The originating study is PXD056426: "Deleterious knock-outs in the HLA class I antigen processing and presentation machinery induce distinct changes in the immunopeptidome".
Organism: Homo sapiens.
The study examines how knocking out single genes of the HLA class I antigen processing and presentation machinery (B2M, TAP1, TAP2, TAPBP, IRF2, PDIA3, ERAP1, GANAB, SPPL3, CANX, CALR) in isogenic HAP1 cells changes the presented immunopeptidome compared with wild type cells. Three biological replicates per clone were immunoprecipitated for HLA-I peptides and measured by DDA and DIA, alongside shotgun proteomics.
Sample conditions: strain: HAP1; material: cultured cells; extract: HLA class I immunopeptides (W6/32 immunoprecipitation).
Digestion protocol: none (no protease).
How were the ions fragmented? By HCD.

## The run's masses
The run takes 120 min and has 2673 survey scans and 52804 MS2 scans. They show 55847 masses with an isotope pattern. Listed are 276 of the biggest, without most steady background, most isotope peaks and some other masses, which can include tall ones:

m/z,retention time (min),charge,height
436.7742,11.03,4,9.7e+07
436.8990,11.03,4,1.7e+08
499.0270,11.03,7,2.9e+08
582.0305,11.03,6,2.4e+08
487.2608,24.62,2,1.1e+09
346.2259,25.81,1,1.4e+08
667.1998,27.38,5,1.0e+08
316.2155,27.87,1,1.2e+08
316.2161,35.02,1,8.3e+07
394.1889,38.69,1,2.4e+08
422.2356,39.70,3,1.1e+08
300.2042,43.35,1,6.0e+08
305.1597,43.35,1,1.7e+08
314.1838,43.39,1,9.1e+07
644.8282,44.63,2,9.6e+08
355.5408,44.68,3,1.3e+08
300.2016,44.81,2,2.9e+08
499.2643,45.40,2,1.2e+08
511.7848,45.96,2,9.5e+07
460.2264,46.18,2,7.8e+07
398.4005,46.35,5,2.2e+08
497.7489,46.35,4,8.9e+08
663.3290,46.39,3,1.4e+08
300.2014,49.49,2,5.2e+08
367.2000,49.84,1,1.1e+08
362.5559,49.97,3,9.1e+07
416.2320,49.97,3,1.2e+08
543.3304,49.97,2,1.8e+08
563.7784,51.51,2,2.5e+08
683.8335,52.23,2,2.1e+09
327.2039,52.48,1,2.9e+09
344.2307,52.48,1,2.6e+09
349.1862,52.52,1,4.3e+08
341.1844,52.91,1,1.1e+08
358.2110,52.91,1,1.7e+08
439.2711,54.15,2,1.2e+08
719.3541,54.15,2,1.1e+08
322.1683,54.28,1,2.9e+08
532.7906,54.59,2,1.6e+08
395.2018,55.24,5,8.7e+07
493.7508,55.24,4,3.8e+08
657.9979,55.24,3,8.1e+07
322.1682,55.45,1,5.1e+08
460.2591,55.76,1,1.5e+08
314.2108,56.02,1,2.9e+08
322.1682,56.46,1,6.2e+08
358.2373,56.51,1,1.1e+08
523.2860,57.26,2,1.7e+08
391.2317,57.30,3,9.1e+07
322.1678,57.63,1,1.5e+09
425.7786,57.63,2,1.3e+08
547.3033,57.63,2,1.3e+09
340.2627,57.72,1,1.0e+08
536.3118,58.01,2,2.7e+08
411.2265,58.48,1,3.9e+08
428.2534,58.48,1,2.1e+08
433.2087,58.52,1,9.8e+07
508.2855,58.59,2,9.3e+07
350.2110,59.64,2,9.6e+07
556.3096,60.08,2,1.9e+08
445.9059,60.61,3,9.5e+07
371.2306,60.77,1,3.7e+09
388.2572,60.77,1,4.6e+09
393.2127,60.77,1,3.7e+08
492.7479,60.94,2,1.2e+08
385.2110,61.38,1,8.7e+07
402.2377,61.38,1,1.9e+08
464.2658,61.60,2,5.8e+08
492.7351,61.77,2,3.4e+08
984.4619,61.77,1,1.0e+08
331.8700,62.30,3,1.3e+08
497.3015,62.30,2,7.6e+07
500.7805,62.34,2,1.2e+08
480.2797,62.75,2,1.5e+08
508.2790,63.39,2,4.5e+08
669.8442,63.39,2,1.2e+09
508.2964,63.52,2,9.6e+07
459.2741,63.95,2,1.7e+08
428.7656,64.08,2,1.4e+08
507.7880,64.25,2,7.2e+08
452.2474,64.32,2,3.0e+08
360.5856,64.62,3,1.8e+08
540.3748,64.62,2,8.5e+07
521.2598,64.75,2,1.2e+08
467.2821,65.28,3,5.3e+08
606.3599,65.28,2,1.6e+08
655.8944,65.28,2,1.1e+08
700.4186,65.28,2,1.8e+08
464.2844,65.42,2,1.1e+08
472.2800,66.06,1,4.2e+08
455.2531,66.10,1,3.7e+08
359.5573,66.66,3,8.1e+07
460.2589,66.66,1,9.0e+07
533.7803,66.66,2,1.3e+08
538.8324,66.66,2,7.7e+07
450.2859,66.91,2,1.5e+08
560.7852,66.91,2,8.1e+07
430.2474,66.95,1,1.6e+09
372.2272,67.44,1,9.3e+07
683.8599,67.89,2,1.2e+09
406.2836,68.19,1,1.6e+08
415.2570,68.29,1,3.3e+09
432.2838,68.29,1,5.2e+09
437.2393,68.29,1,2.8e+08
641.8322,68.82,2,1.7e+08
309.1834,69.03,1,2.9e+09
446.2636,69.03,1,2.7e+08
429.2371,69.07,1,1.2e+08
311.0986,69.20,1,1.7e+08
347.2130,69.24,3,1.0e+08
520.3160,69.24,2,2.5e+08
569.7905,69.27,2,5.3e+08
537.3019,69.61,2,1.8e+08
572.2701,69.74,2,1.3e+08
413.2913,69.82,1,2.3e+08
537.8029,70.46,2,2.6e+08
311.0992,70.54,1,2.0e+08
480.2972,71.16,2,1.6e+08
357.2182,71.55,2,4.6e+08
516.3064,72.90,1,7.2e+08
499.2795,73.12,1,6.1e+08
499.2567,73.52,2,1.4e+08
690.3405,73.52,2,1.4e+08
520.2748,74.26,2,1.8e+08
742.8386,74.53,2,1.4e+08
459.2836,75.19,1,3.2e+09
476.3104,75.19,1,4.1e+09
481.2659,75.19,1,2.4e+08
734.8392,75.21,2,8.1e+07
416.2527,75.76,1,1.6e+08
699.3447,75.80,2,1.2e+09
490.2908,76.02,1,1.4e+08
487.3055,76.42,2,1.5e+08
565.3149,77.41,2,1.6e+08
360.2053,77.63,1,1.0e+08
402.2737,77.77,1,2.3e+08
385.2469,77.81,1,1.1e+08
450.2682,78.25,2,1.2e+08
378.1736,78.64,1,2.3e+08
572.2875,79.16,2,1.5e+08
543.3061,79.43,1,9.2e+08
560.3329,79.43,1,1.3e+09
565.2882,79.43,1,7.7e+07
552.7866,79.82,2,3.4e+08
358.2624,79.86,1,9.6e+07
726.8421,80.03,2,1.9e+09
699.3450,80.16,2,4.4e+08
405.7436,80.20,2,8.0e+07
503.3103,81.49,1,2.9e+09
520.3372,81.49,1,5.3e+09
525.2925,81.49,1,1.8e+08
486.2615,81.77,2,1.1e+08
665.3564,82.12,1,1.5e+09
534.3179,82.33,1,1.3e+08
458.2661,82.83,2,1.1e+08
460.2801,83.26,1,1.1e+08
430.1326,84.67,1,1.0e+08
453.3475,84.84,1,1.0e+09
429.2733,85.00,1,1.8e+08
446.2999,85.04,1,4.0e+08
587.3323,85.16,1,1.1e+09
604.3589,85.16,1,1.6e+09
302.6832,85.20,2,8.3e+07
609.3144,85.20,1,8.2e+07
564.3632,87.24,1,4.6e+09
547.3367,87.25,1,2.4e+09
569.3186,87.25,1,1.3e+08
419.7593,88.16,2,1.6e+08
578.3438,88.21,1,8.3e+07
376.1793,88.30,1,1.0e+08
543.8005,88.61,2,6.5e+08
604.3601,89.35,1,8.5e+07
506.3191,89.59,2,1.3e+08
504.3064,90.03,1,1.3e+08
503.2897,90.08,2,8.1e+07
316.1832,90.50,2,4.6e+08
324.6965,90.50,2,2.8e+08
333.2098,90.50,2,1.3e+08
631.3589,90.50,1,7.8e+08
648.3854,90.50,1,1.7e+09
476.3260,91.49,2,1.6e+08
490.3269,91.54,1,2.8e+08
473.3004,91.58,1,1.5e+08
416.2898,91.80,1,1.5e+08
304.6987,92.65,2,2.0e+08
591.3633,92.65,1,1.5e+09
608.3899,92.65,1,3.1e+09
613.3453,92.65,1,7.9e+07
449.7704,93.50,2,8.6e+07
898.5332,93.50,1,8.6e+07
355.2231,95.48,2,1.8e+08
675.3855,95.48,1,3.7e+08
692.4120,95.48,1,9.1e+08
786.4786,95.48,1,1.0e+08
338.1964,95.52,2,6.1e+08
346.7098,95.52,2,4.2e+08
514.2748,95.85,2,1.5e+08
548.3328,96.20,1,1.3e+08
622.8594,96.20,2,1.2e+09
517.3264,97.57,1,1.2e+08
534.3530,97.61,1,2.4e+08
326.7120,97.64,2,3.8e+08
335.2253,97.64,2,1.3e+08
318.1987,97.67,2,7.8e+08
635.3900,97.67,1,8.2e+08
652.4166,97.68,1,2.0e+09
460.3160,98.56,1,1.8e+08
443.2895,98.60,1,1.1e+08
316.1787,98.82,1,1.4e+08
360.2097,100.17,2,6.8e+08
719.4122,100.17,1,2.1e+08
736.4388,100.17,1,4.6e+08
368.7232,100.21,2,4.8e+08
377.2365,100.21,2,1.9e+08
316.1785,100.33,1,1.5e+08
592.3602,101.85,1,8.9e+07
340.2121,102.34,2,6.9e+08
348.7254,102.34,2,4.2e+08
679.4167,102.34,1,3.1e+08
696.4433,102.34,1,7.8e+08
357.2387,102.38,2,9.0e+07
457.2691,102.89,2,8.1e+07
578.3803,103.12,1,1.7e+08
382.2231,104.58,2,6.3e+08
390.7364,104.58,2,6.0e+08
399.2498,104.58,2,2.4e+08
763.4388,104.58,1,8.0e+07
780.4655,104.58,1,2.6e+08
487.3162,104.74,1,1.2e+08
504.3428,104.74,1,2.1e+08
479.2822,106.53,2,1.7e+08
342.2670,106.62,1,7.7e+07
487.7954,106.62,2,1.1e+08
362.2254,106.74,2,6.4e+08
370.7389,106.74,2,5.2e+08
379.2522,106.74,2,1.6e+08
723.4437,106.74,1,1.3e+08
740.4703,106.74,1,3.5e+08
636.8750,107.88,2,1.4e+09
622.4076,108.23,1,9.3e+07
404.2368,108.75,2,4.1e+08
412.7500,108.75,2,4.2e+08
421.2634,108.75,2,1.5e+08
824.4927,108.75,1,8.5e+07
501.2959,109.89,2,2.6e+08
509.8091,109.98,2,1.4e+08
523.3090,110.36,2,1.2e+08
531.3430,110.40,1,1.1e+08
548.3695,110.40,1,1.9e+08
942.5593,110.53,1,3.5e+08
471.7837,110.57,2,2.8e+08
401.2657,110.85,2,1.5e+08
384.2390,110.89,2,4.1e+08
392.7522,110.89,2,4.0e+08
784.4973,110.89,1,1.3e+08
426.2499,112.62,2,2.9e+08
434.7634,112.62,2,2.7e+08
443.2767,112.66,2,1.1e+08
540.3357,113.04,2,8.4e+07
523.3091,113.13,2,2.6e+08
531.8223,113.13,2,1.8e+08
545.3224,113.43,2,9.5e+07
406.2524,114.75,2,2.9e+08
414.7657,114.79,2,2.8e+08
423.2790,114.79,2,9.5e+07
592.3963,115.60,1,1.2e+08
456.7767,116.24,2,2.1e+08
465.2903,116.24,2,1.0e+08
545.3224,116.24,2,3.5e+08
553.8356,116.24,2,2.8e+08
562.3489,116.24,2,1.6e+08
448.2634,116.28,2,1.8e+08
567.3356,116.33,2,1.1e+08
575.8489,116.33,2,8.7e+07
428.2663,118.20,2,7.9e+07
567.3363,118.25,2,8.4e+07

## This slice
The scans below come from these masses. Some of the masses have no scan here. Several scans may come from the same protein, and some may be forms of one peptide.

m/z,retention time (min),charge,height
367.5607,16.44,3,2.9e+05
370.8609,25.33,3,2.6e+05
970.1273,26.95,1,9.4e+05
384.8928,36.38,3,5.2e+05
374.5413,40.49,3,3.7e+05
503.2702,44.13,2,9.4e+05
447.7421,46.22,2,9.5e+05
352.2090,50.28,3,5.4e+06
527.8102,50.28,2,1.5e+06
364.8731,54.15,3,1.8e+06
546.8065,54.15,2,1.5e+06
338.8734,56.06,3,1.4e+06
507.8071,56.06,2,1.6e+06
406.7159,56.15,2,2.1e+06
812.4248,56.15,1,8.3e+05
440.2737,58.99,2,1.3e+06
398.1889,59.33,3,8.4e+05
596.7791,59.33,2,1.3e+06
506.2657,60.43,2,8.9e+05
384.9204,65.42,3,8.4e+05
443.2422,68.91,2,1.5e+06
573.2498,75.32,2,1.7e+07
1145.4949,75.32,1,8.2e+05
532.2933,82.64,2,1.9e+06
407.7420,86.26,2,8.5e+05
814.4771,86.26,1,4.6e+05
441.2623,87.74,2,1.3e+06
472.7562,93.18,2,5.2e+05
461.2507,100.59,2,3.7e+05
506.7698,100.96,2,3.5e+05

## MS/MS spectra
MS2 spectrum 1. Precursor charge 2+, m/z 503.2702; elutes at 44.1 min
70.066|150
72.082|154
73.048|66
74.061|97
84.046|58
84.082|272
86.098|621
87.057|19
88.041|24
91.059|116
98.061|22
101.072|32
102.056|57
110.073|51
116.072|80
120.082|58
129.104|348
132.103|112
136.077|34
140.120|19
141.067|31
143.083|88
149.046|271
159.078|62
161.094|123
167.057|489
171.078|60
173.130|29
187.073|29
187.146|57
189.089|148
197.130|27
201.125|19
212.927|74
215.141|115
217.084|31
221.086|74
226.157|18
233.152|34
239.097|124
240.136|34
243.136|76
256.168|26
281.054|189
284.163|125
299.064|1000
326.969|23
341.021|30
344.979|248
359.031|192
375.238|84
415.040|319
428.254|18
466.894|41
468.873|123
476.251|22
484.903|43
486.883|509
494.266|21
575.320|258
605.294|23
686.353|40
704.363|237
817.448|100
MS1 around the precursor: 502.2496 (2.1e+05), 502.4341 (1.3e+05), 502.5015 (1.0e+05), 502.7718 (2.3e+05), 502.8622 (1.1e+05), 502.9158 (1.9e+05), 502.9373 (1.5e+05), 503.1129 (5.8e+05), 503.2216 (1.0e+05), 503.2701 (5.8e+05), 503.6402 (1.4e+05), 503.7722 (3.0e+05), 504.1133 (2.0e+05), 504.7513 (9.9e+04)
Peptide: STLEAETRV
Est. probability: 0.99
Peak labels: 72.08 = imm(V) | 74.06 = imm(T) | 84.05 = imm(E-H2O) | 86.10 = imm(L/I) | 102.06 = imm(E) | 161.09 = a2 | 171.08 = b2-H2O | 189.09 = b2 | 284.16 = b3-H2O | 375.24 = y3 | 494.27 = precursor-H2O²⁺ | 575.32 = y5 | 686.35 = y6-H2O | 704.36 = y6 | 817.45 = y7

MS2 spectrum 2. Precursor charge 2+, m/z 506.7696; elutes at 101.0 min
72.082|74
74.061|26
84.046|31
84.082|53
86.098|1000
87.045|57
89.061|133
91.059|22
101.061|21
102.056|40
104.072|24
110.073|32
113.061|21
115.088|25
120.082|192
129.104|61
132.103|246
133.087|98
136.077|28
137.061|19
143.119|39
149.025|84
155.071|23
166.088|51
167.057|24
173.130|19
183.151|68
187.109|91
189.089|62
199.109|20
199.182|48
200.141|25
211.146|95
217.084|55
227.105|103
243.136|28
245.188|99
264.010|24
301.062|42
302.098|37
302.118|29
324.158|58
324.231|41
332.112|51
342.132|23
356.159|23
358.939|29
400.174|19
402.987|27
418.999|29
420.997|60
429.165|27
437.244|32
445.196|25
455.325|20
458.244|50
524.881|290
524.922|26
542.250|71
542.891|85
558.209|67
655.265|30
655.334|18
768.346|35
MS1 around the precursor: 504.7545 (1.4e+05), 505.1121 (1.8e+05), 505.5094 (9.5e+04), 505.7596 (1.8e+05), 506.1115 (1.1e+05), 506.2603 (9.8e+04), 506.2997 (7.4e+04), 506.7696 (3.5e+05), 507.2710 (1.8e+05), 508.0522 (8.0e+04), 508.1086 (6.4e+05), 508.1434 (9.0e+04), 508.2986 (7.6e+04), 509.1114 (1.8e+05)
Peptide: SEDPEPLLL
Est. probability: 0.99
Peak labels: 84.05 = imm(E-H2O) | 86.10 = imm(L/I) | 102.06 = imm(E) | 132.10 = y1 | 189.09 = a2 | 217.08 = b2 | 245.19 = y2 | 324.16 = internal PEP | 324.23 = internal PLL | 332.11 = b3 | 342.13 = internal EDP | 429.17 = b4 | 437.24 = internal PEPL | 455.33 = y4 | 558.21 = b5 | 655.27 = b6 | 768.35 = b7

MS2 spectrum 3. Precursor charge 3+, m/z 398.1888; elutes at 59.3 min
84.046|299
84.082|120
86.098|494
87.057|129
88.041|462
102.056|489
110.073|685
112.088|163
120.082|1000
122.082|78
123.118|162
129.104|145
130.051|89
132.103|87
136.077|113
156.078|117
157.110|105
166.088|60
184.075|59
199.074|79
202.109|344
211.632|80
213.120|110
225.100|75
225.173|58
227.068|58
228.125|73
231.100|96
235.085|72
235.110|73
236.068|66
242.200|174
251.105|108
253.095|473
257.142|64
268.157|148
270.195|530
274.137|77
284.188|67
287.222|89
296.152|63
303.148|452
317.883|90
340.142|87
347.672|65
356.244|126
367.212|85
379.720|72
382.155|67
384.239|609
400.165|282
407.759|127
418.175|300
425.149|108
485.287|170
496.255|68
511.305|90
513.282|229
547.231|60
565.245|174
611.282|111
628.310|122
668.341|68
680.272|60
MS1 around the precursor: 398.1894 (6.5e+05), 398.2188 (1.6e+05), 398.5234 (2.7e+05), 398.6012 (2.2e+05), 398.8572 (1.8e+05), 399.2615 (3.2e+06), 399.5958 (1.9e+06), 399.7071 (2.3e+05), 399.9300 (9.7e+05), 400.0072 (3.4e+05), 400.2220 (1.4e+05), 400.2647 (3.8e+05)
Peptide: RLNEDFDHF
Est. probability: 0.99
Peak labels: 84.05 = imm(E-H2O) | 86.10 = imm(L/I) | 87.06 = imm(N) | 88.04 = imm(D) | 102.06 = imm(E) | 110.07 = imm(H) | 112.09 = imm(R-NH3) | 120.08 = imm(F) | 166.09 = y1 | 225.10 = internal DH-CO | 242.20 = a2 | 253.10 = internal DH | 257.14 = b4²⁺ | 270.20 = b2 | 303.15 = y2 | 356.24 = a3 | 367.21 = b3-NH3 | 384.24 = b3 | 400.17 = y3-H2O | 418.18 = y3 | 485.29 = a4 | 496.26 = b4-NH3 | 513.28 = b4 | 547.23 = y4-H2O | 565.25 = y4 | 611.28 = b5-NH3 | 628.31 = b5 | 680.27 = y5

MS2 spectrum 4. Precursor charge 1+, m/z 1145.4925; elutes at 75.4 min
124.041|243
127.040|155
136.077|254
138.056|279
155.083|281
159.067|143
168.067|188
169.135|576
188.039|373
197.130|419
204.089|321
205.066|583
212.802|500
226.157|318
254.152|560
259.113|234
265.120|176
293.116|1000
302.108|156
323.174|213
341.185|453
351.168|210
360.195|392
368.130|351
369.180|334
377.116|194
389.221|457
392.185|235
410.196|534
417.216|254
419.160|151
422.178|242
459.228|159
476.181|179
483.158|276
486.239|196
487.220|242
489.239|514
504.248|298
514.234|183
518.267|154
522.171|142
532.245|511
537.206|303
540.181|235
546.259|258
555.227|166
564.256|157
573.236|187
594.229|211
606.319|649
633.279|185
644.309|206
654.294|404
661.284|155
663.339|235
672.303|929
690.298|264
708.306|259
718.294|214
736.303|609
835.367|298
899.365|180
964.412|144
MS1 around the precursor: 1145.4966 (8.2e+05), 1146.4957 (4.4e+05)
Peptide: GM[+15.9949]YDGPVYEV
Est. probability: 0.99
Peak labels: 136.08 = imm(Y) | 205.07 = b2 | 254.15 = internal GPV | 360.20 = internal PVY | 368.13 = b3 | 369.18 = internal DGPV | 392.19 = y3-H2O | 410.20 = y3 | 417.22 = internal GPVY | 419.16 = b4-CH4SO | 476.18 = b5-CH4SO | 483.16 = b4 | 489.24 = internal PVYE | 522.17 = b5-H2O | 540.18 = b5 | 573.24 = b6-CH4SO | 606.32 = y5 | 663.34 = y6 | 672.30 = b7-CH4SO | 708.31 = a7 | 718.29 = b7-H2O | 736.30 = b7 | 835.37 = b8-CH4SO | 899.37 = b8 | 964.41 = b9-CH4SO

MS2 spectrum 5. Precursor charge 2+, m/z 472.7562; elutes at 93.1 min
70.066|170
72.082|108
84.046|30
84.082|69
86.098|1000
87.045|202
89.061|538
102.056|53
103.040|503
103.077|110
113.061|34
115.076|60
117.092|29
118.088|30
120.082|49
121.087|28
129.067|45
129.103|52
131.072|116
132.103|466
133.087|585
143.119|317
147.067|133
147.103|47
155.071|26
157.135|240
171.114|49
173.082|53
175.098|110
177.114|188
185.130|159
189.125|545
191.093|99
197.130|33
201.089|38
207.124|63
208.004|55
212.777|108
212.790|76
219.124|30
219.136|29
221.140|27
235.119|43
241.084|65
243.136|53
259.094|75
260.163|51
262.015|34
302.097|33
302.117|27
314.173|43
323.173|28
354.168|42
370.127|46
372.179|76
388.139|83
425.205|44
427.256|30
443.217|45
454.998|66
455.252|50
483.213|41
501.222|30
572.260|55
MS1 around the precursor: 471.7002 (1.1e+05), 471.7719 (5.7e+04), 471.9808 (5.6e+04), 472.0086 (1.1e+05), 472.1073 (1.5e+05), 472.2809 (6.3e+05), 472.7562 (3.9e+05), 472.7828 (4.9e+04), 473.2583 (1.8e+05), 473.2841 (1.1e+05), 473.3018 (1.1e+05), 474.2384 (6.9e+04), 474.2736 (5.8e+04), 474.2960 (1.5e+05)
Peptide: ALEEELAGL
Est. probability: 0.95
Peak labels: 84.05 = imm(E-H2O) | 86.10 = imm(L/I) | 102.06 = imm(E) | 132.10 = y1 | 157.14 = a2 | 171.11 = y2-H2O | 185.13 = b2 | 189.13 = y2 | 260.16 = y3 | 314.17 = b3 | 354.17 = internal LEE-H2O | 370.13 = internal EEE-H2O | 372.18 = internal LEE | 388.14 = internal EEE | 425.21 = b4-H2O | 443.22 = b4 | 501.22 = internal LEEE | 572.26 = b5

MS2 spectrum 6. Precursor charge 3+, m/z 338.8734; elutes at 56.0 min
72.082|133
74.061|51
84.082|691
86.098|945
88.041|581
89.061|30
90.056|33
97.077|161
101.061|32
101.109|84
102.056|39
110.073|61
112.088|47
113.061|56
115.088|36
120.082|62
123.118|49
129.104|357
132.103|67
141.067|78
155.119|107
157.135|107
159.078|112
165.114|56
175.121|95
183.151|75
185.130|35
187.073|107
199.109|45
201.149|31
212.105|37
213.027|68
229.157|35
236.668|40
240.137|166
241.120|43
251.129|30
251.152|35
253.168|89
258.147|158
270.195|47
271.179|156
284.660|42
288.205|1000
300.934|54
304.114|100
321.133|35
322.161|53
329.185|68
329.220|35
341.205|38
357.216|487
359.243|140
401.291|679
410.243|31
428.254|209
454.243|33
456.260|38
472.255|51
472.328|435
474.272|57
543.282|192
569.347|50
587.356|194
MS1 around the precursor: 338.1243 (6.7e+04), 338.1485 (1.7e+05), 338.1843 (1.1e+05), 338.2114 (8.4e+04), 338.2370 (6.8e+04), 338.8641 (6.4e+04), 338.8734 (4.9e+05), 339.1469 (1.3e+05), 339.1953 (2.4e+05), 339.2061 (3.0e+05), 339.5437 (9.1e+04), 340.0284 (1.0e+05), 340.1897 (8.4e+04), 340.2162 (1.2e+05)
Peptide: KEVADAIRL
Est. probability: 0.99
Peak labels: 72.08 = imm(V) | 84.08 = imm(K-NH3) | 86.10 = imm(L/I) | 88.04 = imm(D) | 101.11 = a1 | 102.06 = imm(E) | 112.09 = imm(R-NH3) | 132.10 = y1 | 157.14 = internal AI-CO | 159.08 = internal AD-CO | 185.13 = internal AI | 187.07 = internal AD | 201.15 = y3²⁺ | 236.67 = y4²⁺ | 240.14 = b2-H2O | 241.12 = b2-NH3 | 258.15 = b2 | 270.20 = y2-H2O | 271.18 = y2-NH3 | 288.21 = y2 | 329.22 = a3 | 357.22 = b3 | 401.29 = y3 | 410.24 = b4-H2O | 428.25 = b4 | 456.26 = internal DAIR | 472.33 = y4 | 543.28 = b5 | 569.35 = y5-H2O | 587.36 = y5

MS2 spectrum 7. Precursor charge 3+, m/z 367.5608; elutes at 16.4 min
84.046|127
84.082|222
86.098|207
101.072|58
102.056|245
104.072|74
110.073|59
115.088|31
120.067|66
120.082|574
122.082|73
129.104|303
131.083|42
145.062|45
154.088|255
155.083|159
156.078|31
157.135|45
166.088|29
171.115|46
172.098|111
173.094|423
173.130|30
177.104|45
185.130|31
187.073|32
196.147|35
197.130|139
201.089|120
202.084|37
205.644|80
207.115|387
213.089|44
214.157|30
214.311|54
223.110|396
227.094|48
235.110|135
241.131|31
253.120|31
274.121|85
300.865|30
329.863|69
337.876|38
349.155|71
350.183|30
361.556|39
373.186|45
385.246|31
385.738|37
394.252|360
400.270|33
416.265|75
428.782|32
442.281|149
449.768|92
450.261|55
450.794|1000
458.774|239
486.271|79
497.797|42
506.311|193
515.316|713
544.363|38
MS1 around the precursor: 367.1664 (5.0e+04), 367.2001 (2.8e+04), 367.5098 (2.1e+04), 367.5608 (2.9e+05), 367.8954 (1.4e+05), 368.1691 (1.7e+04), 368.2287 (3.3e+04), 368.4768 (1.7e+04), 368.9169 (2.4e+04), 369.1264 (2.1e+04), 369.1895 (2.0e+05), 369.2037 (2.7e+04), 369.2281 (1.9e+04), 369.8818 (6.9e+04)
Peptide: AETRVKQRL
Est. probability: 0.99
Peak labels: 84.05 = imm(E-H2O) | 84.08 = imm(K-NH3) | 86.10 = imm(L/I) | 101.07 = imm(Q) | 102.06 = imm(E) | 173.09 = a2 | 201.09 = b2 | 300.87 = y7³⁺ | 361.56 = precursor-H2O³⁺ | 400.27 = y6²⁺ | 416.27 = y3 | 442.28 = y7-NH3²⁺ | 450.79 = y7²⁺ | 486.27 = internal ETRV | 506.31 = y8-H2O²⁺ | 515.32 = y8²⁺ | 544.36 = y4

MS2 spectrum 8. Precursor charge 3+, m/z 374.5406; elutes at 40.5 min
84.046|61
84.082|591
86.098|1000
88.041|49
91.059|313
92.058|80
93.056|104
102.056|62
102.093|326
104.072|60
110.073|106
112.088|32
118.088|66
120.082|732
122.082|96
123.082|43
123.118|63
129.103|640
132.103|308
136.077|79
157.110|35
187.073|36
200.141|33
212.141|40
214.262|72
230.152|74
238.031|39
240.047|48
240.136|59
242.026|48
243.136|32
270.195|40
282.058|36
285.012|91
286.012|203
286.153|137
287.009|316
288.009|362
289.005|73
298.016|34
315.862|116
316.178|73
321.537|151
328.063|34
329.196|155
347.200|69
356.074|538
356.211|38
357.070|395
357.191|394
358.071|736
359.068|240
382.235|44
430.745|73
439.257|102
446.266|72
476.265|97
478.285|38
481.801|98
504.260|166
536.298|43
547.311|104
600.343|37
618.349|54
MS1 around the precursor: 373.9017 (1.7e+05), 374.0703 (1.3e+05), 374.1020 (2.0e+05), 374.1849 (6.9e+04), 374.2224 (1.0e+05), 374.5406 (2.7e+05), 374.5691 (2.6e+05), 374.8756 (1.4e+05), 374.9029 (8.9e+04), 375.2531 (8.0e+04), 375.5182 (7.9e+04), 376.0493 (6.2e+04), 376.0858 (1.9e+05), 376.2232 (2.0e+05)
Peptide: REAFATKGEL
Est. probability: 0.99
Peak labels: 84.05 = imm(E-H2O) | 84.08 = imm(K-NH3) | 86.10 = imm(L/I) | 102.06 = imm(E) | 112.09 = imm(R-NH3) | 120.08 = imm(F) | 132.10 = y1 | 243.14 = y2-H2O | 286.15 = b2 | 329.20 = a3 | 357.19 = b3 | 446.27 = y4 | 476.27 = a4 | 504.26 = b4 | 547.31 = y5 | 600.34 = y6-H2O | 618.35 = y6

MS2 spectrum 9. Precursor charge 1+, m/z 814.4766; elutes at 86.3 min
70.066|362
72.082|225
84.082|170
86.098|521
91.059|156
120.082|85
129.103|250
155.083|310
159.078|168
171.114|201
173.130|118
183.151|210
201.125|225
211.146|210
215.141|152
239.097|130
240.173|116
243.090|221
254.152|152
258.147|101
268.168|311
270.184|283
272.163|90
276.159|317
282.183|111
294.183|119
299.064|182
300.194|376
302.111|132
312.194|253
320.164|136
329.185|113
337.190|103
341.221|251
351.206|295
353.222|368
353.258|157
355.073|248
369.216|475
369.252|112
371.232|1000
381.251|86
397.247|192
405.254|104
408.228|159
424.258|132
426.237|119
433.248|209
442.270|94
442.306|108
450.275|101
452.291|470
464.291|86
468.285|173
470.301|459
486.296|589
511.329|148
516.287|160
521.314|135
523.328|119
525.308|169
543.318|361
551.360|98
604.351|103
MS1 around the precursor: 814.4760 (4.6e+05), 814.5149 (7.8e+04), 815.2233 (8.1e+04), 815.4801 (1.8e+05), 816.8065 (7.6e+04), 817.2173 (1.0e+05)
Peptide: ASIGPLTGV
Est. probability: 0.99
Peak labels: 70.07 = imm(P) | 72.08 = imm(V) | 86.10 = imm(L/I) | 159.08 = b2 | 258.15 = y3-H2O | 268.17 = internal IGP | 272.16 = b3 | 276.16 = y3 | 294.18 = internal PLT-H2O | 312.19 = internal PLT | 329.19 = b4 | 369.22 = internal GPLT | 371.23 = y4-H2O | 381.25 = internal IGPL | 408.23 = b5-H2O | 426.24 = b5 | 468.29 = y5-H2O | 486.30 = y5 | 521.31 = b6-H2O | 525.31 = y6-H2O | 543.32 = y6

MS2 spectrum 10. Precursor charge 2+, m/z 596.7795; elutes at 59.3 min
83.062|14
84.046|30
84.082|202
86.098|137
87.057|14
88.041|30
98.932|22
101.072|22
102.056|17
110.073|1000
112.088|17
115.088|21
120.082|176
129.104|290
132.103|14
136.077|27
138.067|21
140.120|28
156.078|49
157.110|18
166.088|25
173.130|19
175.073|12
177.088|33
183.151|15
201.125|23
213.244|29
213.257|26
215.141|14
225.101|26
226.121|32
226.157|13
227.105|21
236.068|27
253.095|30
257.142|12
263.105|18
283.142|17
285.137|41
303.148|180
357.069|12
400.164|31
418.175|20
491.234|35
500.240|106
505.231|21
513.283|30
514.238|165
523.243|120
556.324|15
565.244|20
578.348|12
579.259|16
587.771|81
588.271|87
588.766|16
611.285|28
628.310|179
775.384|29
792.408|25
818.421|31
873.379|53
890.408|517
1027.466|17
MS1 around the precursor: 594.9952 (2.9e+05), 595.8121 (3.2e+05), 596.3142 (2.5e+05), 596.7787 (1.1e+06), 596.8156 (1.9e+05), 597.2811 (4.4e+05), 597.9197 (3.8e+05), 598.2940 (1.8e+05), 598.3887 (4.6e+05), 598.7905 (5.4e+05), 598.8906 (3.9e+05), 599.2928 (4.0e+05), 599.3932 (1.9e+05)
Same neutral mass as scan 3, at another charge and at about the same time. Shared peaks include scan 3's b4, b4²⁺, b5, y1, y2, y3 and y4.
Peptide: RLNEDFDHF
Est. probability: 0.99
Peak labels: 84.05 = imm(E-H2O) | 86.10 = imm(L/I) | 87.06 = imm(N) | 88.04 = imm(D) | 102.06 = imm(E) | 110.07 = imm(H) | 112.09 = imm(R-NH3) | 120.08 = imm(F) | 166.09 = y1 | 225.10 = internal DH-CO | 253.10 = internal DH | 257.14 = b4²⁺ | 263.11 = internal DF | 285.14 = y2-H2O | 303.15 = y2 | 400.16 = y3-H2O | 418.18 = y3 | 505.23 = b8-H2O²⁺ | 513.28 = b4 | 514.24 = b8²⁺ | 565.24 = y4 | 587.77 = precursor-H2O²⁺ | 588.27 = precursor-H2O²⁺ M+1 | 588.77 = precursor-H2O²⁺ M+2 | 611.29 = b5-NH3 | 628.31 = b5 | 775.38 = b6 | 873.38 = b7-NH3 | 890.41 = b7 | 1027.47 = b8

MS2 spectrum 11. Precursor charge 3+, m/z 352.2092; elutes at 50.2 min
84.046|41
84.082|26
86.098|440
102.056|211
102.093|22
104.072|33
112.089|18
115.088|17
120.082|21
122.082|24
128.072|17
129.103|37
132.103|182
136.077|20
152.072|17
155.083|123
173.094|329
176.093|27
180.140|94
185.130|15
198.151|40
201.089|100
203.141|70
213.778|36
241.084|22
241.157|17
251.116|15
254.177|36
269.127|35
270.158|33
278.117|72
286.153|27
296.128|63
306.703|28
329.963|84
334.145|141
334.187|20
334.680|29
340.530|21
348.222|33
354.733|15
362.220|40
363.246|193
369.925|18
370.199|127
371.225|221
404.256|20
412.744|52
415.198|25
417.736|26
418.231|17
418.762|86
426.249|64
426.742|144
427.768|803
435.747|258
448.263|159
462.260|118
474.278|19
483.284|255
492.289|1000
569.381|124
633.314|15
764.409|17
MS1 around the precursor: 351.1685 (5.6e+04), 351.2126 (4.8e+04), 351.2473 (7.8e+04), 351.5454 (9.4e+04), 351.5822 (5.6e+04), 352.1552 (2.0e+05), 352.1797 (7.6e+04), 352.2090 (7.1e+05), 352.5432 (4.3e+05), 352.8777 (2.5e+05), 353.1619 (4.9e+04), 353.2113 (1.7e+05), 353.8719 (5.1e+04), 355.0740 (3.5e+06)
Peptide: AEERPRIAL
Est. probability: 0.99
Peak labels: 84.05 = imm(E-H2O) | 86.10 = imm(L/I) | 102.06 = imm(E) | 112.09 = imm(R-NH3) | 132.10 = y1 | 173.09 = a2 | 185.13 = y2-H2O | 201.09 = b2 | 203.14 = y2 | 286.15 = internal ER | 354.73 = y6-NH3²⁺ | 363.25 = y6²⁺ | 370.20 = b6²⁺ | 415.20 = internal EER | 417.74 = b7-H2O²⁺ | 418.23 = b7-NH3²⁺ | 418.76 = y7-H2O²⁺ | 426.74 = b7²⁺ | 427.77 = y7²⁺ | 462.26 = b8²⁺ | 483.28 = y8-H2O²⁺ | 492.29 = y8²⁺ | 569.38 = y5

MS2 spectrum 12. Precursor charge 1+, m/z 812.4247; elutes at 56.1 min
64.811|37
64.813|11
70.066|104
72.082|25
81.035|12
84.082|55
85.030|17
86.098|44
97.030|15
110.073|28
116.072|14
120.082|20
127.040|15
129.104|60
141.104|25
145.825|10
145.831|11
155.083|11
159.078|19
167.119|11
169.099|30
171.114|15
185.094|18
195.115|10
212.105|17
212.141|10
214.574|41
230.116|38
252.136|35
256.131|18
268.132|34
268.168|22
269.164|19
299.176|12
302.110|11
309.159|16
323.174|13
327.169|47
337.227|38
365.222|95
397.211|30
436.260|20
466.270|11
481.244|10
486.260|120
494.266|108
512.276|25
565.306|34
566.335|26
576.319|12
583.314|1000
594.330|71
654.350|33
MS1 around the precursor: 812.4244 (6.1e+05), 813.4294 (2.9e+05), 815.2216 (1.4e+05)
Peptide: SAAPPGLEA
Est. probability: 0.99
Peak labels: 70.07 = imm(P) | 86.10 = imm(L/I) | 141.10 = internal AP-CO | 155.08 = internal PG | 159.08 = b2 | 167.12 = internal PP-CO | 169.10 = internal AP | 171.11 = internal GL | 195.12 = internal PP | 230.12 = b3 | 252.14 = internal PPG | 268.17 = internal PGL | 299.18 = a4 | 309.16 = b4-H2O | 323.17 = internal APPG | 327.17 = b4 | 365.22 = internal PPGL | 397.21 = internal PGLE | 481.24 = b6 | 486.26 = y5 | 494.27 = internal PPGLE | 565.31 = y6-H2O | 566.34 = a7 | 576.32 = b7-H2O | 583.31 = y6 | 594.33 = b7 | 654.35 = y7

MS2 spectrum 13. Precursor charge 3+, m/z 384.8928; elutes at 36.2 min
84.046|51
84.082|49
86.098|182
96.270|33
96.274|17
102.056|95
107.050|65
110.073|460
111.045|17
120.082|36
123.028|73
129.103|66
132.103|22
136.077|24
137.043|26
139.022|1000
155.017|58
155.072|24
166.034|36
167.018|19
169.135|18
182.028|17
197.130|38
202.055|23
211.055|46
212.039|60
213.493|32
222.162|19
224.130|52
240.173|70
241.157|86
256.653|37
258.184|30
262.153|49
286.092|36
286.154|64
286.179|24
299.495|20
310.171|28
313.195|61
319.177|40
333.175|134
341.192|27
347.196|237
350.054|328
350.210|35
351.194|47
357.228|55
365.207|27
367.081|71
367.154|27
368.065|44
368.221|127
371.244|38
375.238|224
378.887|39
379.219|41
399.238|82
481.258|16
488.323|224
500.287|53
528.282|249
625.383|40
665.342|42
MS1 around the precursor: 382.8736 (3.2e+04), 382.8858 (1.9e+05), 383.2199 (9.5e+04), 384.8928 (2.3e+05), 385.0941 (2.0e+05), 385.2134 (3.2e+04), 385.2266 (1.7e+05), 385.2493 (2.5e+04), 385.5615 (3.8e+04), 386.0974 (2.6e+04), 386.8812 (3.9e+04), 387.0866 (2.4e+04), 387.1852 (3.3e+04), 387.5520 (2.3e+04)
Peptide: REIEHLSRL
Est. probability: 0.99
Peak labels: 84.05 = imm(E-H2O) | 86.10 = imm(L/I) | 102.06 = imm(E) | 110.07 = imm(H) | 132.10 = y1 | 286.15 = b2 | 313.20 = y5²⁺ | 333.18 = b5²⁺ | 357.23 = y3-H2O | 371.24 = a3 | 375.24 = y3 | 378.89 = precursor-H2O³⁺ | 379.22 = precursor-NH3³⁺ | 399.24 = b3 | 488.32 = y4 | 500.29 = a4 | 528.28 = b4 | 625.38 = y5 | 665.34 = b5

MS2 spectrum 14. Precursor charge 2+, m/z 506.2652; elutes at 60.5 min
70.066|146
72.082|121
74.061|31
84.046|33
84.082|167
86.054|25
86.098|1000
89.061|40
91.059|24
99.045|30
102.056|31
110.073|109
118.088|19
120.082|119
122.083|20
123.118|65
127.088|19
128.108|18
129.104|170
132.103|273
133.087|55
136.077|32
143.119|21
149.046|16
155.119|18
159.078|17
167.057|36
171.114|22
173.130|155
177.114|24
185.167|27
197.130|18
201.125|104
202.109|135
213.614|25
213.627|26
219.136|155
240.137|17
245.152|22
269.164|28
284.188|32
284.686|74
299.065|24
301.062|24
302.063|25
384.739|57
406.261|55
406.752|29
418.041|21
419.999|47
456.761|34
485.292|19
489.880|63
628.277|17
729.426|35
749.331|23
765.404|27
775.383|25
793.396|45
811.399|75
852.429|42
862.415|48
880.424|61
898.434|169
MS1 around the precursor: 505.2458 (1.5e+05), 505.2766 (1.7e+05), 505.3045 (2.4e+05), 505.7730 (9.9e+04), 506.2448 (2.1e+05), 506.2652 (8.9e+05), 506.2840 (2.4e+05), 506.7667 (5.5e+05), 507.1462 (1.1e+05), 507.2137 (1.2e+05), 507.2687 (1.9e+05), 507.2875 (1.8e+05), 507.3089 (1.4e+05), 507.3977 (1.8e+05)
Peptide: ISFRDSSSL
Est. probability: 0.98
Peak labels: 86.10 = imm(L/I) | 120.08 = imm(F) | 132.10 = y1 | 173.13 = a2 | 201.13 = b2 | 219.14 = y2 | 765.40 = a7 | 775.38 = b7-H2O | 793.40 = b7 | 811.40 = y7 | 852.43 = a8 | 862.42 = b8-H2O | 880.42 = b8 | 898.43 = y8

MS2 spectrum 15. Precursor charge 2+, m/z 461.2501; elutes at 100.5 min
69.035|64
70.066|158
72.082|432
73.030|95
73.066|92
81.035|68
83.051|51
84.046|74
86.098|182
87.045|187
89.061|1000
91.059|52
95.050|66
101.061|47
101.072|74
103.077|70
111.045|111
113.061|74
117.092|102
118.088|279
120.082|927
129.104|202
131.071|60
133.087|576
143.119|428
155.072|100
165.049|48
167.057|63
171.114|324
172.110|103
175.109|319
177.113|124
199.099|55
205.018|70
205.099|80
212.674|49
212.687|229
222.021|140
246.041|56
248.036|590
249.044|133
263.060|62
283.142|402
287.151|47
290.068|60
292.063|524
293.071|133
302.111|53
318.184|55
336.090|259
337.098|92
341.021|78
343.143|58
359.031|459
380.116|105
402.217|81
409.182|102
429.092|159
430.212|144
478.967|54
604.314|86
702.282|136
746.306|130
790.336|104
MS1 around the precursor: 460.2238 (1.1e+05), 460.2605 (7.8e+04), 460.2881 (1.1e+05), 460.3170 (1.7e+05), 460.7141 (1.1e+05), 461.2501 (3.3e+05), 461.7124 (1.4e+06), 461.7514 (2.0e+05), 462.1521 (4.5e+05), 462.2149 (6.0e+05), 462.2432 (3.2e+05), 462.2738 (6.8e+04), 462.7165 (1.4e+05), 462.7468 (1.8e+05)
Peptide: AVFPGQFGV
Est. probability: 0.98
Peak labels: 70.07 = imm(P) | 72.08 = imm(V) | 84.05 = imm(Q-NH3) | 101.07 = imm(Q) | 118.09 = y1 | 120.08 = imm(F) | 143.12 = a2 | 171.11 = b2 | 175.11 = y2 | 283.14 = internal PGQ | 318.18 = b3 | 430.21 = internal FPGQ | 604.31 = y6

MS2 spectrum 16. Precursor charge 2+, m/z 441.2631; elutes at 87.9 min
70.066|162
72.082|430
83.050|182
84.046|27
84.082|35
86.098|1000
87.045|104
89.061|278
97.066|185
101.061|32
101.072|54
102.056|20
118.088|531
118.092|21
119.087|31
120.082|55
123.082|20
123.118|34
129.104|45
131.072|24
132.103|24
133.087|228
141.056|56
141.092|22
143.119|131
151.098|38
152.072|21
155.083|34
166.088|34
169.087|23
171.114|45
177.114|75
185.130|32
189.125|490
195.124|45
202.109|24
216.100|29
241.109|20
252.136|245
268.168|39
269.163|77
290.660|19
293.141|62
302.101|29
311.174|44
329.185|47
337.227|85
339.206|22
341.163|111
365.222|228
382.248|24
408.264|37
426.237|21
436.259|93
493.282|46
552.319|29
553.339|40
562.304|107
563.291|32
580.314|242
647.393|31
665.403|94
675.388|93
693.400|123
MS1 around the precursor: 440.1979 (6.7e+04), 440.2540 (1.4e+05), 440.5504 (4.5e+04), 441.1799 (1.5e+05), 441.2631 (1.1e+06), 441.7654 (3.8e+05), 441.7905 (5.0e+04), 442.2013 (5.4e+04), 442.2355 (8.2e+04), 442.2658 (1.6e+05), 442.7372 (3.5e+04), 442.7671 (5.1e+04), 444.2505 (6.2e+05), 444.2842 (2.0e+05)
Peptide: QSLPPGLAV
Est. probability: 0.99
Peak labels: 70.07 = imm(P) | 72.08 = imm(V) | 84.05 = imm(Q-NH3) | 86.10 = imm(L/I) | 101.07 = a1 | 118.09 = y1 | 155.08 = internal PG | 171.11 = y2-H2O | 185.13 = internal LA | 189.13 = y2 | 216.10 = b2 | 252.14 = internal PPG | 268.17 = internal PGL | 311.17 = b3-H2O | 329.19 = b3 | 339.21 = internal PGLA | 365.22 = internal LPPG | 426.24 = b4 | 436.26 = internal PPGLA | 552.32 = a6 | 553.34 = y6 | 562.30 = b6-H2O | 563.29 = b6-NH3 | 580.31 = b6 | 665.40 = a7 | 675.39 = b7-H2O | 693.40 = b7

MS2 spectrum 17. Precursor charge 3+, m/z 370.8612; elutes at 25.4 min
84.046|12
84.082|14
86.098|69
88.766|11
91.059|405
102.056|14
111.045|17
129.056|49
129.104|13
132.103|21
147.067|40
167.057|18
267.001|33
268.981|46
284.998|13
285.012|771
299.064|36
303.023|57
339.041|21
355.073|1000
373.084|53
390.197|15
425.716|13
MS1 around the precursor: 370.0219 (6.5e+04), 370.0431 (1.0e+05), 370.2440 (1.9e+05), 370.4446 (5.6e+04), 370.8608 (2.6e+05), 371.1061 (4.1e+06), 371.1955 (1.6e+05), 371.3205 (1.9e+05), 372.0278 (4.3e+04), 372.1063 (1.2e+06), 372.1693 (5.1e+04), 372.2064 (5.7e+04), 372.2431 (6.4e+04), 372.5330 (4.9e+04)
Peptide: IEHRNEAEL
Est. probability: 0.90
Peak labels: 84.05 = imm(E-H2O) | 86.10 = imm(L/I) | 102.06 = imm(E) | 132.10 = y1 | 390.20 = b6²⁺ | 425.72 = b7²⁺

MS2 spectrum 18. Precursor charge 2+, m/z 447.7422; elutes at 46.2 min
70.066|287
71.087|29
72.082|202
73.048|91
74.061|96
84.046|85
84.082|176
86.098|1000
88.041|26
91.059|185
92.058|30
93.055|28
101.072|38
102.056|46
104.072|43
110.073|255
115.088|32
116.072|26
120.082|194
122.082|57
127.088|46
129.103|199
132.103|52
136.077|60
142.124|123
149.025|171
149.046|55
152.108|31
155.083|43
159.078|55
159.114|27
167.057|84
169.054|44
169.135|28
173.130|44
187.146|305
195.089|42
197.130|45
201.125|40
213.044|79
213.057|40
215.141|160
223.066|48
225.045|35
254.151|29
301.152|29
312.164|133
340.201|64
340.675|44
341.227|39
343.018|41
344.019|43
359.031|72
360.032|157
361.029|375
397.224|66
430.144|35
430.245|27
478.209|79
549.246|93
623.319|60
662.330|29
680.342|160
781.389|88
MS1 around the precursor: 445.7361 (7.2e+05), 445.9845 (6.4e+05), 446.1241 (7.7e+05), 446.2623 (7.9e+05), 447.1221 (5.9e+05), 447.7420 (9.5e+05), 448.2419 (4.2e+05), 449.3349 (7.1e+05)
Peptide: ITGPEGHAL
Est. probability: 0.99
Peak labels: 70.07 = imm(P) | 74.06 = imm(T) | 84.05 = imm(E-H2O) | 86.10 = imm(L/I) | 102.06 = imm(E) | 110.07 = imm(H) | 127.09 = internal GP-CO | 132.10 = y1 | 155.08 = internal GP | 159.08 = internal TG | 187.15 = a2 | 195.09 = internal GH | 197.13 = b2-H2O | 215.14 = b2 | 254.15 = b3-H2O | 312.16 = y6²⁺ | 340.20 = y3 | 340.68 = y7²⁺ | 397.22 = y4 | 623.32 = y6 | 662.33 = y7-H2O | 680.34 = y7 | 781.39 = y8

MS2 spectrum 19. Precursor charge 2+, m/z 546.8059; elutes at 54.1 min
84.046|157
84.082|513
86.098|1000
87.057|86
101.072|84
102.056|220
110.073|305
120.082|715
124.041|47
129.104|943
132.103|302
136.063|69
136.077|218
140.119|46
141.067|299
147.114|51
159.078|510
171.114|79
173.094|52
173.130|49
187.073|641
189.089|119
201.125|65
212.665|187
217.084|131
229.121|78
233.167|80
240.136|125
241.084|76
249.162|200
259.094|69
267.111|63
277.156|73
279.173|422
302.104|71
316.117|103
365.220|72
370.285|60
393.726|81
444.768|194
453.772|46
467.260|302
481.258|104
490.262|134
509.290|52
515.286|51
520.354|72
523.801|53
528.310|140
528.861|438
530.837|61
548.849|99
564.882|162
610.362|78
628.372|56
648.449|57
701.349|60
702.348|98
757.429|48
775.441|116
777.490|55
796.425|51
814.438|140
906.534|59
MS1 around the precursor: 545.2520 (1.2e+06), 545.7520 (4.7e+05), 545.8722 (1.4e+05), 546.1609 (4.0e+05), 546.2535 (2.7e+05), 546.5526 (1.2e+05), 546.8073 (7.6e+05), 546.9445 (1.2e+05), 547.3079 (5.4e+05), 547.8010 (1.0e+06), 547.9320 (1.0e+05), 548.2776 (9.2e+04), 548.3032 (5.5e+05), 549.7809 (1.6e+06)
Peptide: GEEEKKIFL
Est. probability: 0.99
Peak labels: 84.05 = imm(E-H2O) | 84.08 = imm(K-NH3) | 86.10 = imm(L/I) | 102.06 = imm(E) | 120.08 = imm(F) | 132.10 = y1 | 159.08 = a2 | 187.07 = b2 | 241.08 = internal EE-H2O | 259.09 = internal EE | 279.17 = y2 | 316.12 = b3 | 370.29 = internal KKI | 444.77 = y7-H2O²⁺ | 453.77 = y7²⁺ | 481.26 = b8²⁺ | 509.29 = y8-H2O²⁺ | 515.29 = internal EEKK | 520.35 = y4 | 648.45 = y5 | 701.35 = b6 | 777.49 = y6 | 796.43 = b7-H2O | 814.44 = b7 | 906.53 = y7

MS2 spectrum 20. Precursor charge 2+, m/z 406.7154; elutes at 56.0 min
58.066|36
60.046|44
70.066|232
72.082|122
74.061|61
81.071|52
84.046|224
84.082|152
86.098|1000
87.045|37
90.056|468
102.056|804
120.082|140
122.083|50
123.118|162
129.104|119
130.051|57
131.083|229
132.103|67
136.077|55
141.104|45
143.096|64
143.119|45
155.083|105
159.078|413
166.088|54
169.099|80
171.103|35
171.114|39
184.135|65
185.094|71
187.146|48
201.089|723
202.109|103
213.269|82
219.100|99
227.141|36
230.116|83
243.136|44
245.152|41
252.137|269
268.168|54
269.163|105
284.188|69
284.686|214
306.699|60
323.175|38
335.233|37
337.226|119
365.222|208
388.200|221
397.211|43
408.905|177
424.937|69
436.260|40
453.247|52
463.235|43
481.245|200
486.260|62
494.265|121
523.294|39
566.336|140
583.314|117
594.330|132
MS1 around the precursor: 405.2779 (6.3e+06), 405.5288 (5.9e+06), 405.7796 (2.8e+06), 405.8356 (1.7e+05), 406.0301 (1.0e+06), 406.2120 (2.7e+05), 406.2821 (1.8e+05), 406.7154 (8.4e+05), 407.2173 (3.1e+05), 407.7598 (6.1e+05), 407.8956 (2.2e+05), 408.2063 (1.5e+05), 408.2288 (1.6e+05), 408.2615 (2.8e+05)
Same neutral mass as scan 12, at another charge and at about the same time. Recurring here: that scan's b2, b3, b6, b7, y5 and y6.
Peptide: SAAPPGLEA
Est. probability: 0.99
Peak labels: 60.05 = a1 | 70.07 = imm(P) | 84.05 = imm(E-H2O) | 86.10 = imm(L/I) | 90.06 = y1 | 102.06 = imm(E) | 131.08 = a2 | 141.10 = internal AP-CO | 143.12 = internal GL-CO | 155.08 = internal PG | 159.08 = b2 | 169.10 = internal AP | 171.11 = internal GL | 201.09 = y2-H2O | 219.10 = y2 | 230.12 = b3 | 243.14 = internal LE | 252.14 = internal PPG | 268.17 = internal PGL | 323.18 = internal APPG | 365.22 = internal PPGL | 397.21 = internal PGLE | 453.25 = a6 | 463.24 = b6-H2O | 481.25 = b6 | 486.26 = y5 | 494.27 = internal PPGLE | 566.34 = a7 | 583.31 = y6 | 594.33 = b7

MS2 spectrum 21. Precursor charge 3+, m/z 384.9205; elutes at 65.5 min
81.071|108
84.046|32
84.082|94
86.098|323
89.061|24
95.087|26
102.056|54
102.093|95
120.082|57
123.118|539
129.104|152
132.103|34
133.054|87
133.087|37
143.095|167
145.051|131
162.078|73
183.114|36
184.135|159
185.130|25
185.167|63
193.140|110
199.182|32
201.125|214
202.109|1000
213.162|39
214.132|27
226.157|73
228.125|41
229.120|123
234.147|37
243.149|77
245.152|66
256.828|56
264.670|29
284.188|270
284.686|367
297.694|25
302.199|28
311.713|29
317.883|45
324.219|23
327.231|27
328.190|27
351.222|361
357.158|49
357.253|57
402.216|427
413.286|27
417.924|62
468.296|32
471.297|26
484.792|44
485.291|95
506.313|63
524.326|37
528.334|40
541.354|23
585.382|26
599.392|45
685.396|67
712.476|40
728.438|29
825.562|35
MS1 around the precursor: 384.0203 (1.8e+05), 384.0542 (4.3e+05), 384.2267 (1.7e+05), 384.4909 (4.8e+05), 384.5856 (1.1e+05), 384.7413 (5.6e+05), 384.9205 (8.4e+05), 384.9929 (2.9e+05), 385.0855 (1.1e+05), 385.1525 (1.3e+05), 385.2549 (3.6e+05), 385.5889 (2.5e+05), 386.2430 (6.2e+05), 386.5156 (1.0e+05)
Peptide: VEVLIKNPKL
Est. probability: 0.90
Peak labels: 84.05 = imm(E-H2O) | 84.08 = imm(K-NH3) | 86.10 = imm(L/I) | 102.06 = imm(E) | 132.10 = y1 | 201.13 = a2 | 229.12 = b2 | 328.19 = b3 | 357.25 = y3 | 413.29 = y7²⁺ | 471.30 = y4 | 599.39 = y5 | 712.48 = y6 | 825.56 = y7

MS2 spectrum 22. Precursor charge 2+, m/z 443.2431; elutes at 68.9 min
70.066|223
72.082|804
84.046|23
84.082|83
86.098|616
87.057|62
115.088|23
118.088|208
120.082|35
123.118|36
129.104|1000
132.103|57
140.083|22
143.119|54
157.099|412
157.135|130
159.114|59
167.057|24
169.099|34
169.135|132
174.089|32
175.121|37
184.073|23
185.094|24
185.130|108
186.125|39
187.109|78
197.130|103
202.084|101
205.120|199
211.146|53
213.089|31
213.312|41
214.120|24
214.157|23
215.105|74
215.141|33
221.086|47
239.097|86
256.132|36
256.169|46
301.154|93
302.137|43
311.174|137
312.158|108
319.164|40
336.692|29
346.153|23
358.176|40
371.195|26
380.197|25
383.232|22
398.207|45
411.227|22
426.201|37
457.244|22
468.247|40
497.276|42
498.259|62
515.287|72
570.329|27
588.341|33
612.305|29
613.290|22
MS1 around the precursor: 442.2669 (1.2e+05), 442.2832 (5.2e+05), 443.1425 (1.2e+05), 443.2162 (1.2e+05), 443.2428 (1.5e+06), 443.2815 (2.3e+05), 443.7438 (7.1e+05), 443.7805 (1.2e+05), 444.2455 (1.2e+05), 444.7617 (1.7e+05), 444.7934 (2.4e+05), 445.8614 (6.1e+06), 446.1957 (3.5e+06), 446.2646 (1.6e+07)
Peptide: GVVDPVNSV
Est. probability: 0.99
Peak labels: 70.07 = imm(P) | 72.08 = imm(V) | 87.06 = imm(N) | 118.09 = y1 | 129.10 = a2 | 157.10 = b2 | 169.14 = internal PV-CO | 174.09 = internal NS-CO | 184.07 = internal NS-H2O | 185.09 = internal DP-CO | 186.13 = internal VN-CO | 187.11 = y2-H2O | 197.13 = internal PV | 202.08 = internal NS | 205.12 = y2 | 213.09 = internal DP | 214.12 = internal VN | 215.11 = internal VD | 256.17 = b3 | 301.15 = y3-H2O | 302.14 = y3-NH3 | 311.17 = internal PVN | 312.16 = internal VDP | 319.16 = y3 | 371.20 = b4 | 398.21 = internal PVNS | 411.23 = internal VVDP | 426.20 = internal DPVN | 468.25 = b5 | 497.28 = y5-H2O | 498.26 = y5-NH3 | 515.29 = y5 | 612.31 = y6-H2O | 613.29 = y6-NH3

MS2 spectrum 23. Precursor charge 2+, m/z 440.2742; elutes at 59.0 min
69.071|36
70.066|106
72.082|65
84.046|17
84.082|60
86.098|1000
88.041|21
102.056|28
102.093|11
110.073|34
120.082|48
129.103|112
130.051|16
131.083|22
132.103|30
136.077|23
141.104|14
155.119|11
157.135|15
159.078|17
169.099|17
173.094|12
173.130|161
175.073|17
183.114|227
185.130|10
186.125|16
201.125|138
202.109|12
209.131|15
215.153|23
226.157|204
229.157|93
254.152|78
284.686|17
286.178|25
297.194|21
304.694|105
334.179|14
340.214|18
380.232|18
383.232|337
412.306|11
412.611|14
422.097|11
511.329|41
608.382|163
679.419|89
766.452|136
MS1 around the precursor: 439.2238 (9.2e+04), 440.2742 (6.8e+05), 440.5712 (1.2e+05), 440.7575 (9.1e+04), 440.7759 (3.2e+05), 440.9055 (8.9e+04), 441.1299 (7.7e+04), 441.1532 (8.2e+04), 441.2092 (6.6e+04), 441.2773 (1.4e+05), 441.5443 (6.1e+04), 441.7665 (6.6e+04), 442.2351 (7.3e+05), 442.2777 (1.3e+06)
Peptide: ISAPKPGPL
Est. probability: 0.99
Peak labels: 70.07 = imm(P) | 84.08 = imm(K-NH3) | 86.10 = imm(L/I) | 131.08 = internal SA-CO | 132.10 = y1 | 141.10 = internal AP-CO | 159.08 = internal SA | 169.10 = internal AP | 173.13 = a2 | 183.11 = b2-H2O | 201.13 = b2 | 226.16 = internal PK | 229.16 = y2 | 254.15 = b3-H2O | 286.18 = y3 | 297.19 = internal APK | 304.69 = y6²⁺ | 340.21 = y7²⁺ | 380.23 = internal PKPG | 383.23 = y4 | 511.33 = y5 | 608.38 = y6 | 679.42 = y7 | 766.45 = y8

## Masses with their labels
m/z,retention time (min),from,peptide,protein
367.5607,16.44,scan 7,AETRVKQRL,DSP
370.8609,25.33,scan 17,IEHRNEAEL,VPS16
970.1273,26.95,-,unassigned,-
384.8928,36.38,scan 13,REIEHLSRL,SMC2
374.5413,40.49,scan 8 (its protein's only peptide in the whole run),REAFATKGEL,ZNF579 (rests on one peptide)
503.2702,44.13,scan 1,STLEAETRV,DSP
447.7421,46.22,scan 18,ITGPEGHAL,CRMP1
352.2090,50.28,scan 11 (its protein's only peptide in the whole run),AEERPRIAL,DIP2C (or a close relative) (rests on one peptide)
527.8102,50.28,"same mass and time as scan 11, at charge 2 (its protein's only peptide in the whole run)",AEERPRIAL,DIP2C (or a close relative) (rests on one peptide)
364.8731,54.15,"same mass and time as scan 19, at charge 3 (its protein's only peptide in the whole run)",GEEEKKIFL,PIP4K2C (rests on one peptide)
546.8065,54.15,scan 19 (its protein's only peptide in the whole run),GEEEKKIFL,PIP4K2C (rests on one peptide)
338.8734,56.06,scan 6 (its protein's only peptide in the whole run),KEVADAIRL,SDF4 (rests on one peptide)
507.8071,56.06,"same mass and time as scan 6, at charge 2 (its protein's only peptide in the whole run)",KEVADAIRL,SDF4 (rests on one peptide)
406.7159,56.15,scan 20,SAAPPGLEA,MZT2A (or a close relative)
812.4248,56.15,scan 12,SAAPPGLEA,MZT2A (or a close relative)
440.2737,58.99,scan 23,ISAPKPGPL,CKAP5
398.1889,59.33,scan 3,RLNEDFDHF,BUB1B
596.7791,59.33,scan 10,RLNEDFDHF,BUB1B
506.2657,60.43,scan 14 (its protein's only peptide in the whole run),ISFRDSSSL,AP3M2 (rests on one peptide)
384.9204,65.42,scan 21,VEVLIKNPKL,CKAP5
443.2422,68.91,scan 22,GVVDPVNSV,DSP
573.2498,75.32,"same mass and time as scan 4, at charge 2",GM[+15.9949]YDGPVYEV,CRMP1
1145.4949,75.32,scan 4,GM[+15.9949]YDGPVYEV,CRMP1
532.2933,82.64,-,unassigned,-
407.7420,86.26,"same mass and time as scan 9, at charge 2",ASIGPLTGV,CUL9
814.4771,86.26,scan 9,ASIGPLTGV,CUL9
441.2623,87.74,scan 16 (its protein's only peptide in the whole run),QSLPPGLAV,RPL38 (rests on one peptide)
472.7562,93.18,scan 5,ALEEELAGL,SMC2
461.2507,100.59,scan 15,AVFPGQFGV,ABCA3
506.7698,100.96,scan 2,SEDPEPLLL,CUL9

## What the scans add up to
- Scans 1, 7 and 22: 3 peptides of Desmoplakin (DSP, P15924). These scans cover residues 1841-1853 and 2133-2141 of its 2871 residues.
- Scans 2 and 9: 2 peptides of Cullin-9 (CUL9, Q8IWT3). These scans cover residues 153-161 and 2043-2051 of its 2517 residues.
- Scans 4 and 18: 2 peptides of Dihydropyrimidinase-related protein 1 (CRMP1, Q14194). These scans cover residues 217-225 and 497-506 of its 572 residues.
- Scans 5 and 13: 2 peptides of Structural maintenance of chromosomes protein 2 (SMC2, O95347). These scans cover residues 225-233 and 697-705 of its 1197 residues.
- Scans 21 and 23: 2 peptides of Cytoskeleton-associated protein 5 (CKAP5, Q14008). These scans cover residues 303-312 and 535-543 of its 2032 residues.